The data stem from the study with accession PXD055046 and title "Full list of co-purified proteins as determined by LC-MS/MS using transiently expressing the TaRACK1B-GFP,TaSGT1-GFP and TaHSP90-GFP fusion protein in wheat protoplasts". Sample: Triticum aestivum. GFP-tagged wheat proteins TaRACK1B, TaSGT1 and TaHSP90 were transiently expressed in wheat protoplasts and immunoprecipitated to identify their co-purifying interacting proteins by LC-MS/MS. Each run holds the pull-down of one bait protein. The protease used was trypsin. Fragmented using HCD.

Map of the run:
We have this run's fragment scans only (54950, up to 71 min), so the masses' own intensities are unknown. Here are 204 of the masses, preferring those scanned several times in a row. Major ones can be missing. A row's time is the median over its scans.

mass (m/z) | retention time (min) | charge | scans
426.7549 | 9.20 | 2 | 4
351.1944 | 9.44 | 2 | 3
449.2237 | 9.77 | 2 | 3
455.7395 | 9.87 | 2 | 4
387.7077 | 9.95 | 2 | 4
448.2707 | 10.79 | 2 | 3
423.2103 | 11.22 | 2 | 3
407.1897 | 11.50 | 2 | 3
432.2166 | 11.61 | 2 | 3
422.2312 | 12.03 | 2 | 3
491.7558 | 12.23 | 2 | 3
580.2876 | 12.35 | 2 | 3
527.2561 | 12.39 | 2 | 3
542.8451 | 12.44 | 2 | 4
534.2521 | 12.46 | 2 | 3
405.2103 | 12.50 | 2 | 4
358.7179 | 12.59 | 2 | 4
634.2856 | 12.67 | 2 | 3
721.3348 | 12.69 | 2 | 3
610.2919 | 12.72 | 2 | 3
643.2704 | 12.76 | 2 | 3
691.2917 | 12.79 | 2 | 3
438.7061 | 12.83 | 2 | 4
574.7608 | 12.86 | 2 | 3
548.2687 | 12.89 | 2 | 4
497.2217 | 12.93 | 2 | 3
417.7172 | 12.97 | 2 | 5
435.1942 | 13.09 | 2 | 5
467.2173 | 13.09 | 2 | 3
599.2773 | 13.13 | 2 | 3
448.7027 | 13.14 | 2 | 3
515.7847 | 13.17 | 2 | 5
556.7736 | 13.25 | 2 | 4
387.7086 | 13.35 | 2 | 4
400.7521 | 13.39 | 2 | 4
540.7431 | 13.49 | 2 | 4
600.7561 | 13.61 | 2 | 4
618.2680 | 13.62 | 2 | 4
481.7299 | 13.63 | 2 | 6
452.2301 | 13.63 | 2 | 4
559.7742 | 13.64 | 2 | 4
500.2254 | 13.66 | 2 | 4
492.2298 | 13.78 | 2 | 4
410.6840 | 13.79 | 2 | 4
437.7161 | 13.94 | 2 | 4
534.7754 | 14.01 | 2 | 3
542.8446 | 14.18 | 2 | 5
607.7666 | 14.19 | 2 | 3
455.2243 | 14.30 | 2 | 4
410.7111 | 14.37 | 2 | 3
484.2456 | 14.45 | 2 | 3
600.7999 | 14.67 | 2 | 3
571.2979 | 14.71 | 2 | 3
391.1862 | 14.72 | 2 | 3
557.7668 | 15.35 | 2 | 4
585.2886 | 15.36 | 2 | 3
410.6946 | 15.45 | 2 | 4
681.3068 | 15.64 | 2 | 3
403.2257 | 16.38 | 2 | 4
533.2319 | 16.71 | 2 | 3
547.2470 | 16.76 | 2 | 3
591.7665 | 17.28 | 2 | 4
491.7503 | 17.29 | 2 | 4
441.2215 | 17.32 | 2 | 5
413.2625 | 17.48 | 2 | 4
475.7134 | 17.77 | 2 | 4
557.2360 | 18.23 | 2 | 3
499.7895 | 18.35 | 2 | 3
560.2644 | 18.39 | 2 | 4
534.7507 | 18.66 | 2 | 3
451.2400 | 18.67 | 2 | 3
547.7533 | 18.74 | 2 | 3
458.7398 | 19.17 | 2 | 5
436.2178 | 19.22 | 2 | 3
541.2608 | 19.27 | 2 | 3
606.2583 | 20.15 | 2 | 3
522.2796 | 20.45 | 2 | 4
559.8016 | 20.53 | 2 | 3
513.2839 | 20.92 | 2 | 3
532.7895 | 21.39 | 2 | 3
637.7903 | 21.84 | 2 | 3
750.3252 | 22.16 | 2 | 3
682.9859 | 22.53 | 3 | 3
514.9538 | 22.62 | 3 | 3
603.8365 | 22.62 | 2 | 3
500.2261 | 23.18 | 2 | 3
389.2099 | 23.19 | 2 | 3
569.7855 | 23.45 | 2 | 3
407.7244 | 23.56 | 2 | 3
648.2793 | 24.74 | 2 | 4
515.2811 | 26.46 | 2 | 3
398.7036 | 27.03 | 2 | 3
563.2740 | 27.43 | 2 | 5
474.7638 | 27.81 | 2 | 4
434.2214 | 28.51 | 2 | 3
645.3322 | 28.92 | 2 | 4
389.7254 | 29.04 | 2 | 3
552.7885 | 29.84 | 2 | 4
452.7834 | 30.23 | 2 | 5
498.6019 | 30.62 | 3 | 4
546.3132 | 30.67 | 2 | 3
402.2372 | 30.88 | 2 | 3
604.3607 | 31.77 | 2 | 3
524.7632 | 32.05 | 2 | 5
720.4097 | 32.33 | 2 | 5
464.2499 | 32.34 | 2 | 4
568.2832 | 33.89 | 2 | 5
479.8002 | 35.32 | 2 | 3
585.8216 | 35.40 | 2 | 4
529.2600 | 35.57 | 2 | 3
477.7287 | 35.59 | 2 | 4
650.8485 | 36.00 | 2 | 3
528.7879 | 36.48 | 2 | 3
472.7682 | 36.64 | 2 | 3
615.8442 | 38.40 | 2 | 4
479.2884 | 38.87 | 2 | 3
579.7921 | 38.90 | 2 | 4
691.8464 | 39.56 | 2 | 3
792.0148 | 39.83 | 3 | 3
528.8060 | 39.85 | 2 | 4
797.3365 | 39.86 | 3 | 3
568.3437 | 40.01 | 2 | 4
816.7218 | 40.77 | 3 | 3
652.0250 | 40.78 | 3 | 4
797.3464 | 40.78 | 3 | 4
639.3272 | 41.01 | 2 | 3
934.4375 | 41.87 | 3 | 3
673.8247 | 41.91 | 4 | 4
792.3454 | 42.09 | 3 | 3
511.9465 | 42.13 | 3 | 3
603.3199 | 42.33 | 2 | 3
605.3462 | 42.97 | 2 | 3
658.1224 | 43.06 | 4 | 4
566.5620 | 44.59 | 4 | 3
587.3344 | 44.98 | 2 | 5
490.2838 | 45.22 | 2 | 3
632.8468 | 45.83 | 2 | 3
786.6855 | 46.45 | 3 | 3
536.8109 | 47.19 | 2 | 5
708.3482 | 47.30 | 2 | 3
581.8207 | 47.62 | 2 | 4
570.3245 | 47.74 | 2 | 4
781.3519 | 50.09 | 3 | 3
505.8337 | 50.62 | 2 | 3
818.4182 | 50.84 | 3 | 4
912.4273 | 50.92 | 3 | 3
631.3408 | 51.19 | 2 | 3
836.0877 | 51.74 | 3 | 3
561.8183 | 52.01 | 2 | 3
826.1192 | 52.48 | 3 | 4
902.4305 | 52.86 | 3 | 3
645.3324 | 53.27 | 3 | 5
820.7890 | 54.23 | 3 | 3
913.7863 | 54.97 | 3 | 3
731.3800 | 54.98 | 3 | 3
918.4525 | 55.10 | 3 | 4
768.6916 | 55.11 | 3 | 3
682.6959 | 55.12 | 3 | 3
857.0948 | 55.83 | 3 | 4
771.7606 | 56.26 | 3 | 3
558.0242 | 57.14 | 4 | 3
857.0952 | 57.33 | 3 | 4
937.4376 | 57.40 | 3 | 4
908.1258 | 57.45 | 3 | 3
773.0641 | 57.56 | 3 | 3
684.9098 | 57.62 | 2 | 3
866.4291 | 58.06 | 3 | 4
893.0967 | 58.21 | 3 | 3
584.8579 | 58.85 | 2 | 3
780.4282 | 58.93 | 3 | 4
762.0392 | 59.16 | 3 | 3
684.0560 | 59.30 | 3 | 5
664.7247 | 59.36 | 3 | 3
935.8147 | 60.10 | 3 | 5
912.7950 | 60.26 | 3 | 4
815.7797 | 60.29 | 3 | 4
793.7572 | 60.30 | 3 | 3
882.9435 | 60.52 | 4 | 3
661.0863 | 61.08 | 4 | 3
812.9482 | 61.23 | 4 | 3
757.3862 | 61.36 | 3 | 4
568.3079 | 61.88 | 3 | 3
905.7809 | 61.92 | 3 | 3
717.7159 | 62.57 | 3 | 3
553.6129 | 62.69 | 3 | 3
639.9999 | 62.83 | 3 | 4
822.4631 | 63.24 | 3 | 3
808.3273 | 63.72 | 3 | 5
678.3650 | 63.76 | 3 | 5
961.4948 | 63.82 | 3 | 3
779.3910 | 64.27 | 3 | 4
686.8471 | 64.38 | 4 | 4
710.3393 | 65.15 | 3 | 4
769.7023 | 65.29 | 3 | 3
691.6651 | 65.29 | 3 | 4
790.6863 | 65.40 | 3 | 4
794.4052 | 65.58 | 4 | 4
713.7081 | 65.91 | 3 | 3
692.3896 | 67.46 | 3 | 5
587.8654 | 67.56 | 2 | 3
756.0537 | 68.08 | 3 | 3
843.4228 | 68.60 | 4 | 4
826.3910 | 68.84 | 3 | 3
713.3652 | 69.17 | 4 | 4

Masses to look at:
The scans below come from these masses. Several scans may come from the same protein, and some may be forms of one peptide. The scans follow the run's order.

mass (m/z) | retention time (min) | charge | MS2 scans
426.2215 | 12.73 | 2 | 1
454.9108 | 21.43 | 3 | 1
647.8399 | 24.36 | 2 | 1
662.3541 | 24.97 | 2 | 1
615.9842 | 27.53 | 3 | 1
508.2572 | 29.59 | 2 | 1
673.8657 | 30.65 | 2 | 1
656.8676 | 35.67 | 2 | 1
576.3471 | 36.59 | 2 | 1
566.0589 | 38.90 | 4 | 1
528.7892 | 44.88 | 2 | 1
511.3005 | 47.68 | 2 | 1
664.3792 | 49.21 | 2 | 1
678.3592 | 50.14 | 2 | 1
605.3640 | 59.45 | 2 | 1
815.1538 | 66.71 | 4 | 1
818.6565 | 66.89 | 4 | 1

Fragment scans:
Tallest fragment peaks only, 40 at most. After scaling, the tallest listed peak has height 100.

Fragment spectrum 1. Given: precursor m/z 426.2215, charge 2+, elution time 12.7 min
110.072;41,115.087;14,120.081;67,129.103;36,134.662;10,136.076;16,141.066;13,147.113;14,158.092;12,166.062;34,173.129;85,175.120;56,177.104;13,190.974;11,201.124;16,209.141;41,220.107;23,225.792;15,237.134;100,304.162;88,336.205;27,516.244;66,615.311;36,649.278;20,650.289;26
Possible identities:
1) VHVPDER (fairly high)
Fragment ions: {"y1+ +R": 175.120, "y2+ +E": 304.162, "y4+ +PD": 516.244, "y5+ +V": 615.311, "b2+ +VH": 237.134, "b3+ +V": 336.205, "y1-NH3+": 158.092, "a2+": 209.141, "Imm-H": 110.072}

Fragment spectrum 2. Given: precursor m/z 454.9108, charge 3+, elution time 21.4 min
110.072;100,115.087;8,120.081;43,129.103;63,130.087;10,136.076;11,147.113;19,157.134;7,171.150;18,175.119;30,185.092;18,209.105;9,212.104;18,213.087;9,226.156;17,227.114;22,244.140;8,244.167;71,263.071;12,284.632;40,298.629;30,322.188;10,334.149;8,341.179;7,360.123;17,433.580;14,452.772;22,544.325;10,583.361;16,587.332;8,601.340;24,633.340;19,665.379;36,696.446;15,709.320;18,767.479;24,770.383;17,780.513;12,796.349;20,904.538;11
Possible identities:
1) PDM(+15.99)VHALKPNPK (high)
Fragment ions: {"y1+ +K": 147.113, "y2+ +P": 244.167, "y5+ +KPN": 583.361, "y6+ +L": 696.446, "y7+ +A": 767.479, "y8+ +H": 904.538, "y8++": 452.772, "y11++ +DM(+15.99)V": 633.340, "b2+ +PD": 213.087, "b3+ +M(+15.99)": 360.123, "b5++ +VH": 298.629, "b6++ +A": 334.149, "y1-H2O+": 129.103, "y1-NH3+": 130.087, "y2-H2O+": 226.156, "y3-NH3+": 341.179, "y11-CH4SO++": 601.340, "a2+": 185.092, "prec-CH4SO+++": 433.580, "internal HA": 209.105, "internal PN": 212.104, "internal DM(+15.99)": 263.071, "internal HAL": 322.188, "Imm-H": 110.072}

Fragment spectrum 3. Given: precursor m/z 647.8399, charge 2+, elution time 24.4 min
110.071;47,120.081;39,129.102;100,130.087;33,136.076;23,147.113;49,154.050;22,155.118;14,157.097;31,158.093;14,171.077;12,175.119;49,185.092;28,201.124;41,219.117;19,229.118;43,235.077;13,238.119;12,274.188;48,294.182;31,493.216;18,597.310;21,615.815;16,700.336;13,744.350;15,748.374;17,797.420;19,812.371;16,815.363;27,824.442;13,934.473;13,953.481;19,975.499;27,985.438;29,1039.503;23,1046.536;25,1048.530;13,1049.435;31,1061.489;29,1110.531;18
Possible identities:
1) VEIEQVHADVR (high)
Fragment ions: {"y1+ +R": 175.119, "y2+ +V": 274.188, "y5+ +HAD": 597.310, "y7+ +QV": 824.442, "y8+ +E": 953.481, "b2+ +VE": 229.118, "y1-NH3+": 158.093, "a2+": 201.124, "Imm-H": 110.071}

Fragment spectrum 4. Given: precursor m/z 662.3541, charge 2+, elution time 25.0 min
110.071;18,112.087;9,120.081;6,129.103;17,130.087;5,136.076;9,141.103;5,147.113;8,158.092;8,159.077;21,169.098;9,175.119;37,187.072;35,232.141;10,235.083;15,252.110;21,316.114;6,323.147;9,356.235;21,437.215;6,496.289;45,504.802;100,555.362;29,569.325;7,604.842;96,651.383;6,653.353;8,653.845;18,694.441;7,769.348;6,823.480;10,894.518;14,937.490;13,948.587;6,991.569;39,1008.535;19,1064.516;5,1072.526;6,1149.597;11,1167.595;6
Possible identities:
1) DAEPAERPILGR (high)
Fragment ions: {"y1+ +R": 175.119, "y2+ +G": 232.141, "y5+ +PIL": 555.362, "y6++ +R": 356.235, "y9++ +PAE": 504.802, "y10++ +E": 569.325, "y11++ +A": 604.842, "b2+ +DA": 187.072, "b3+ +E": 316.114, "b7+": 769.348, "b11+": 1149.597, "y1-NH3+": 158.092, "y6-NH3+": 694.441, "y7-NH3+": 823.480, "y8-NH3+": 894.518, "y9-NH3+": 991.569, "y9-NH3++": 496.289, "a2+": 159.077, "prec-H2O++": 653.353, "prec-NH3++": 653.845, "internal PA-CO": 141.103, "internal PA": 169.098, "Imm-R-NH3": 112.087}

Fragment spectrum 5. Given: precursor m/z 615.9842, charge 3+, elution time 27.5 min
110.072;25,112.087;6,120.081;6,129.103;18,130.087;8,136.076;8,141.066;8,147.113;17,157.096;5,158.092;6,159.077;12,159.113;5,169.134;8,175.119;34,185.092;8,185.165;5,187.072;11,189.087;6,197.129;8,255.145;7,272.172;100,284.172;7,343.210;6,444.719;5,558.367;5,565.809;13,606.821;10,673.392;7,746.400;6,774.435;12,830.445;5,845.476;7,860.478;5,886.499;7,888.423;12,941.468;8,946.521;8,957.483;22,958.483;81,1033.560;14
Possible identities:
1) GEIVTHAQNLEQELHK (low)
Fragment ions: {"y1+ +K": 147.113, "y2+ +H": 284.172, "y14++": 830.445, "b2+ +GE": 187.072, "y1-H2O+": 129.103, "y1-NH3+": 130.087, "a2+": 159.077, "Imm-H": 110.072}

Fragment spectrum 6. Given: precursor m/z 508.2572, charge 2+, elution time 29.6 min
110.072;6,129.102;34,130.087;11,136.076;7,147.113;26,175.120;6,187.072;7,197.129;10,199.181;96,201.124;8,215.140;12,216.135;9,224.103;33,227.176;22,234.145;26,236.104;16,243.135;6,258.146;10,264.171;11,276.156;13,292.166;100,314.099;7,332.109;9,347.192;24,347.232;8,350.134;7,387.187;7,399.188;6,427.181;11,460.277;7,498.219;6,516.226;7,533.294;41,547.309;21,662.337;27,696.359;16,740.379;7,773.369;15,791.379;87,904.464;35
Possible identities: not identified

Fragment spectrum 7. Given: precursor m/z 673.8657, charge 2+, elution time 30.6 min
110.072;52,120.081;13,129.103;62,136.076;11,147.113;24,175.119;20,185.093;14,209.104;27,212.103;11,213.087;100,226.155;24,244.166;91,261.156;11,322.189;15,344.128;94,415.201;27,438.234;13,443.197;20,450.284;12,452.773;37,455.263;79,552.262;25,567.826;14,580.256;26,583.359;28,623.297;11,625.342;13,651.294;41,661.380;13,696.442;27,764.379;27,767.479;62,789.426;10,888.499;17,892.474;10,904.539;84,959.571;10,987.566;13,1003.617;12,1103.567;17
Relative to scan 2, the neutral mass is about 15.99 Da lighter. The peaks in common include that scan's b2+, y1+, y2+, y5+, y6+, y7+, y8+ and y8++. Shifted by that mass, divided by the ion's charge: scan 2's b3+ to 344.128, y11++ to 625.342.
Possible identities:
1) PDMVHALKPNPK (high)
Fragment ions: {"y1+ +K": 147.113, "y2+ +P": 244.166, "y4+ +PN": 455.263, "y5+ +K": 583.359, "y6+ +L": 696.442, "y7+ +A": 767.479, "y8+ +H": 904.539, "y8++": 452.773, "y9+ +V": 1003.617, "y10++ +M": 567.826, "y11++ +D": 625.342, "b2+ +PD": 213.087, "b3+ +M": 344.128, "b4+ +V": 443.197, "b5+ +H": 580.256, "b6+ +A": 651.294, "b7+ +L": 764.379, "b8+ +K": 892.474, "b10+ +PN": 1103.567, "y1-H2O+": 129.103, "y2-H2O+": 226.155, "y4-NH3+": 438.234, "a2+": 185.093, "a4+": 415.201, "a5+": 552.262, "a6+": 623.297, "internal HA": 209.104, "internal PN": 212.103, "internal HAL": 322.189, "internal HALK": 450.284, "Imm-H": 110.072}

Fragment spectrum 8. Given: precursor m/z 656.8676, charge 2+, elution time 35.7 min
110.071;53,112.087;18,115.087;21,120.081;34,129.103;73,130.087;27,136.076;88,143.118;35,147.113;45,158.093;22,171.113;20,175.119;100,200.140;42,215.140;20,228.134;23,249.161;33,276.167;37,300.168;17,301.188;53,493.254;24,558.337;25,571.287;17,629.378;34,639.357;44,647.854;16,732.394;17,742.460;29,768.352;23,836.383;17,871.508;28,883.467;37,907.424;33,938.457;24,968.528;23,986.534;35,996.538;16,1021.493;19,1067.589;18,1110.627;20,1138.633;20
Possible identities:
1) GLRDEIAAGIAAR (high)
Fragment ions: {"y1+ +R": 175.119, "y6+": 558.337, "y7+ +A": 629.378, "y8+ +I": 742.460, "y9+ +E": 871.508, "y10+ +D": 986.534, "b2+ +GL": 171.113, "b5+ +RDE": 571.287, "b9+": 883.467, "b10+ +I": 996.538, "b11+ +A": 1067.589, "b12+ +A": 1138.633, "y1-NH3+": 158.093, "y3-NH3+": 300.168, "y10-H2O+": 968.528, "a2+": 143.118, "a12+": 1110.627, "Imm-R-NH3": 112.087}

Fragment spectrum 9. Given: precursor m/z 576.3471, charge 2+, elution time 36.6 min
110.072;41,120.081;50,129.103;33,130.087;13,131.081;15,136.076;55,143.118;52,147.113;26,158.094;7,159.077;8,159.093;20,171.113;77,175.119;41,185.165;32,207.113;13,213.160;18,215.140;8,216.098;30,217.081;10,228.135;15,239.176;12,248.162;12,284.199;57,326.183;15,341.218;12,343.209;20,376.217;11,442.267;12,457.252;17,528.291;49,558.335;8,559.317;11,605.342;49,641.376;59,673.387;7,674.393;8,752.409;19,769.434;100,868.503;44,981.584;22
Possible identities:
1) AVLVQIANPAR (high)
Fragment ions: {"y1+ +R": 175.119, "y3+ +PA": 343.209, "y4+ +N": 457.252, "y5+ +A": 528.291, "y6+ +I": 641.376, "y7+ +Q": 769.434, "y8+ +V": 868.503, "y9+ +L": 981.584, "b2+ +AV": 171.113, "b3+ +L": 284.199, "y1-NH3+": 158.094, "y3-NH3+": 326.183, "y7-NH3+": 752.409, "a2+": 143.118, "internal VL-CO": 185.165, "internal VL": 213.160, "internal VQ": 228.135, "internal LVQ": 341.218}

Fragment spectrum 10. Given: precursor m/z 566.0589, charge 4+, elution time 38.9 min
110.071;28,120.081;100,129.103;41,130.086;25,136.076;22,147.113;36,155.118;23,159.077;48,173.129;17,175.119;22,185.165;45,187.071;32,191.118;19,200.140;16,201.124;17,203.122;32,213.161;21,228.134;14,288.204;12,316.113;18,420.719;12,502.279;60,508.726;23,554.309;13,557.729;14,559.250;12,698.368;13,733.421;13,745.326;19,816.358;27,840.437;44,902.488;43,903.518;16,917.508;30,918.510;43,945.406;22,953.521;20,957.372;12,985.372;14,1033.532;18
Possible identities:
1) FAATHVALQQQLISAQHELR (fairly high)
Fragment ions: {"y1+ +R": 175.119, "y2+ +L": 288.204, "y4+ +HE": 554.309, "y7+ +SAQ": 840.437, "y7++": 420.719, "y8+ +I": 953.521, "b7+": 698.368, "a2+": 191.118, "Imm-H": 110.071, "Imm-F": 120.081}

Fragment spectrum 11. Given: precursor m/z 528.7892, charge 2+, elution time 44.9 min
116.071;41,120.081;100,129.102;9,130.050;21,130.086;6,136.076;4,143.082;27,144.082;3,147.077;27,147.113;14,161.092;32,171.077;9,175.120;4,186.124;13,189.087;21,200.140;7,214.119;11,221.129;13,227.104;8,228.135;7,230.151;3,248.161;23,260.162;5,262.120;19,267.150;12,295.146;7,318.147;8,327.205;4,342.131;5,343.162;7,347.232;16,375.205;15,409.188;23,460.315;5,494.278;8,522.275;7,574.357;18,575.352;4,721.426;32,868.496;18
Possible identities:
1) STFFNIVTK (high)
Fragment ions: {"y1+ +K": 147.113, "y2+ +T": 248.161, "y3+ +V": 347.232, "y4+ +I": 460.315, "y5+ +N": 574.357, "y6+ +F": 721.426, "y7+ +F": 868.496, "b2+ +ST": 189.087, "y1-H2O+": 129.102, "y1-NH3+": 130.086, "y2-H2O+": 230.151, "b2-H2O+": 171.077, "b3-H2O+": 318.147, "a2+": 161.092, "internal NI-CO": 200.140, "internal NI": 228.135, "internal FN": 262.120, "internal FF-CO": 267.150, "internal FF": 295.146, "internal NIV": 327.205, "internal FNI": 375.205, "internal FFN": 409.188, "internal FFNI": 522.275, "Imm-F": 120.081}

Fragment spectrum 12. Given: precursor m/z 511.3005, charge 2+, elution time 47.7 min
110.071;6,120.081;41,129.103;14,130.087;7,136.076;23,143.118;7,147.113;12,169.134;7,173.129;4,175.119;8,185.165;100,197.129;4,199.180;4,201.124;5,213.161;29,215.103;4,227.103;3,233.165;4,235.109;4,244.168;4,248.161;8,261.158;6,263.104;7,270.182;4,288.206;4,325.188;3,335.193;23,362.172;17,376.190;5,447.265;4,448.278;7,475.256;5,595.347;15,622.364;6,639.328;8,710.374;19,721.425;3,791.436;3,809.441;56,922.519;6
Possible identities:
1) VIVDFLSTK (high)
Fragment ions: {"y1+ +K": 147.113, "y2+ +T": 248.161, "y3+ +S": 335.193, "y4+ +L": 448.278, "y5+ +F": 595.347, "y6+ +D": 710.374, "y7+ +V": 809.441, "y8+ +I": 922.519, "b2+ +VI": 213.161, "y1-H2O+": 129.103, "y1-NH3+": 130.087, "y7-H2O+": 791.436, "a2+": 185.165, "internal LS-CO": 173.129, "internal LS": 201.124, "internal VD": 215.103, "internal DF-CO": 235.109, "internal DF": 263.104, "internal VDF": 362.172, "internal DFL": 376.190, "internal IVDF": 475.256, "Imm-F": 120.081}

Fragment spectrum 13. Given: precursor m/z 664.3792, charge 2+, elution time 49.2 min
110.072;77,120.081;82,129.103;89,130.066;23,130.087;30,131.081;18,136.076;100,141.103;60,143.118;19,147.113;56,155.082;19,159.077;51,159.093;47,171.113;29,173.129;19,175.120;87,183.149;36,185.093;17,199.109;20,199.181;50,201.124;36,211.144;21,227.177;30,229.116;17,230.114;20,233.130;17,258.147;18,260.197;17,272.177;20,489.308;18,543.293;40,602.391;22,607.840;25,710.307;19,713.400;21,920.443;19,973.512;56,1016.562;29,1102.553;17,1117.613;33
Possible identities:
1) LPTDDAILTQLK (high)
Fragment ions: {"y1+ +K": 147.113, "y2+ +L": 260.197, "y4+ +TQ": 489.308, "y5+ +L": 602.391, "y9+": 1016.562, "y10+ +T": 1117.613, "y11++ +P": 607.840, "b2+ +LP": 211.144, "y1-H2O+": 129.103, "y1-NH3+": 130.087, "a2+": 183.149}

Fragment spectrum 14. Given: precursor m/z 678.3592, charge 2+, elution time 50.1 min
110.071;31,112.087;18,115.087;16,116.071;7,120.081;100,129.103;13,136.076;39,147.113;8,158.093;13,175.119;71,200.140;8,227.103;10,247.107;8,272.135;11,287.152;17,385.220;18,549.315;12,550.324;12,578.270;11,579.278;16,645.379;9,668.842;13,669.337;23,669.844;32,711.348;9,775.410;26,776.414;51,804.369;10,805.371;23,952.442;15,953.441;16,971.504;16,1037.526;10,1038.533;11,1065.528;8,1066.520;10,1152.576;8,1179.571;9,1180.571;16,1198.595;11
Possible identities:
1) RLDFLPFYER (fairly high)
Fragment ions: {"y1+ +R": 175.119, "y5+": 711.348, "y7+ +FL": 971.504, "b3+ +RLD": 385.220, "b5+ +FL": 645.379, "y1-NH3+": 158.093, "prec-NH3++": 669.844, "Imm-R-NH3": 112.087, "Imm-F": 120.081, "Imm-Y": 136.076}

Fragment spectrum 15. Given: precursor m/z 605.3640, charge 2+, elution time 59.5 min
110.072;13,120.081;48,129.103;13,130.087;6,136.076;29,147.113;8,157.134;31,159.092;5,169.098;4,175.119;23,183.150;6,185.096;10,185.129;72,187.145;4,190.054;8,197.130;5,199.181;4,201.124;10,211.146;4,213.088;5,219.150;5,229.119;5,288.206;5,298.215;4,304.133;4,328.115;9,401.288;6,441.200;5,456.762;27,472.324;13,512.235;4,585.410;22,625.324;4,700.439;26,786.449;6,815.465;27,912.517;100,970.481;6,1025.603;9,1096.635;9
Possible identities:
1) IALPDDLALLR (high)
Fragment ions: {"y1+ +R": 175.119, "y2+ +L": 288.206, "y3+ +L": 401.288, "y4+ +A": 472.324, "y5+ +L": 585.410, "y6+ +D": 700.439, "y7+ +D": 815.465, "y8+ +P": 912.517, "y8++": 456.762, "y9+ +L": 1025.603, "y10+ +A": 1096.635, "b2+ +IA": 185.129, "b3+ +L": 298.215, "b6+ +PDD": 625.324, "a2+": 157.134, "internal LP-CO": 183.150, "internal DL-CO": 201.124, "internal LP": 211.146, "internal PD": 213.088, "internal DL": 229.119, "internal PDD": 328.115, "internal LPDD": 441.200, "internal PDDLA": 512.235}

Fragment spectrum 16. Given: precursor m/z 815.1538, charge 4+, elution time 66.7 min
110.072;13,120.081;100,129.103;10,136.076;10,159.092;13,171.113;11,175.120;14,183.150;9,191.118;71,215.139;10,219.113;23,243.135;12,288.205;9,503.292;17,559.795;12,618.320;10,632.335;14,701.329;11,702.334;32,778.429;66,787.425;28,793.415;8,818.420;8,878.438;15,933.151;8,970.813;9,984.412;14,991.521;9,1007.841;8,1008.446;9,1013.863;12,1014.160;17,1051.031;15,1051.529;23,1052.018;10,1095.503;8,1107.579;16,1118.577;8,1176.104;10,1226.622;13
Possible identities:
1) AFEDTEITHIDDTVDPVRDLETISQELR (fairly high)
Fragment ions: {"y1+ +R": 175.120, "y2+ +L": 288.205, "y5+ +SQE": 632.335, "y13++": 778.429, "y18++": 1051.031, "y19++ +I": 1107.579, "y20++ +H": 1176.104, "y21++ +T": 1226.622, "y25+++": 970.813, "b2+ +AF": 219.113, "a2+": 191.118, "internal IT": 215.139, "internal EI": 243.135, "Imm-H": 110.072, "Imm-F": 120.081, "y18++ 13C": 1051.529}

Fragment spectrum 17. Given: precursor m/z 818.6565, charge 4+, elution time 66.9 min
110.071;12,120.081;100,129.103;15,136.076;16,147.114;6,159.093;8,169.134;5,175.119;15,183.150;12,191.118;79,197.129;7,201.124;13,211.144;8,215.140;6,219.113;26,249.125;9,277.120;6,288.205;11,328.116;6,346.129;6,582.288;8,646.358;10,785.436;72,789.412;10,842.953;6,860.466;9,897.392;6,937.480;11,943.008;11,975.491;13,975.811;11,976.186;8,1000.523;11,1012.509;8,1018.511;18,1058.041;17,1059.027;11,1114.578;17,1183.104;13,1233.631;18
Possible identities:
1) AFEDTEITHIDDTVDPVRDLETITQELR (high)
Fragment ions: {"y1+ +R": 175.119, "y2+ +L": 288.205, "y5+ +TQE": 646.358, "y13++": 785.436, "y14++ +D": 842.953, "y16++ +TV": 943.008, "y17++ +D": 1000.523, "y18++ +D": 1058.041, "y19++ +I": 1114.578, "y20++ +H": 1183.104, "y21++ +T": 1233.631, "y25+++": 975.491, "y26+++ +E": 1018.511, "b2+ +AF": 219.113, "a2+": 191.118, "internal PV-CO": 169.134, "internal PV": 197.129, "internal TV": 201.124, "internal IT": 215.140, "internal FE-CO": 249.125, "internal FE": 277.120, "internal EDT-H2O": 328.116, "internal EDT": 346.129, "Imm-H": 110.071, "Imm-F": 120.081}

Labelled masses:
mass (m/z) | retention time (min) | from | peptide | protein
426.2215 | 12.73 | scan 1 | VHVPDER | Obg-like ATPase 1 (A0A9R1G1T7)
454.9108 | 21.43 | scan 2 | PDM(+15.99)VHALKPNPK | -
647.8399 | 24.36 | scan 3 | VEIEQVHADVR | Protein FLC EXPRESSOR (A0A9R1HAE7)
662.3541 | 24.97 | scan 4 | DAEPAERPILGR | Obg-like ATPase 1 (A0A9R1G1T7)
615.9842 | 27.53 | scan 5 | GEIVTHAQNLEQELHK (uncertain) | Alanine aminotransferase 2 (A0A9R1EC29), if the peptide is right
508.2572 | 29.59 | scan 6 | no label | -
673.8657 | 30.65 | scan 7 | PDMVHALKPNPK | -
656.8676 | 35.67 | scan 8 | GLRDEIAAGIAAR | Alanine aminotransferase 2 (A0A9R1EC29)
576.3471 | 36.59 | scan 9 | AVLVQIANPAR | -
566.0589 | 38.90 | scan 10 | FAATHVALQQQLISAQHELR | Protein FLC EXPRESSOR (A0A9R1HAE7)
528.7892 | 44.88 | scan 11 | STFFNIVTK | Obg-like ATPase 1 (A0A9R1G1T7)
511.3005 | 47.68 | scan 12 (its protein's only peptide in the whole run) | VIVDFLSTK | Esterase (A0A3B5Y671) (rests on one peptide)
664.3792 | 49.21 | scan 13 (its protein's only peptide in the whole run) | LPTDDAILTQLK | Translation initiation factor 5A C-terminal domain-containing protein (A0A3B6C5L4) (rests on one peptide)
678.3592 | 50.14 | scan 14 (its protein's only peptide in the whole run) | RLDFLPFYER | Uncharacterized protein (A0A7H4LPC5) (rests on one peptide)
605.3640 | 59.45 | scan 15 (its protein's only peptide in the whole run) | IALPDDLALLR | Exportin-T (A0A9R1ERB8) (rests on one peptide)
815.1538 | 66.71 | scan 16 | AFEDTEITHIDDTVDPVRDLETISQELR | Obg-like ATPase 1 (A0A9R1G1T7)
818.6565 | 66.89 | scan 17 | AFEDTEITHIDDTVDPVRDLETITQELR | a variant or close relative of Obg-like ATPase 1 (A0A9R1G1T7)

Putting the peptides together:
- Scans 1, 4, 11, 16 and 17: 5 peptides of Obg-like ATPase 1 (CFC21_049348, A0A9R1G1T7) or of its close relatives.
- Scans 3 and 10: 2 peptides of Protein FLC EXPRESSOR (CFC21_068531, A0A9R1HAE7). These scans cover residues 79-98 and 137-147 of its 339 residues.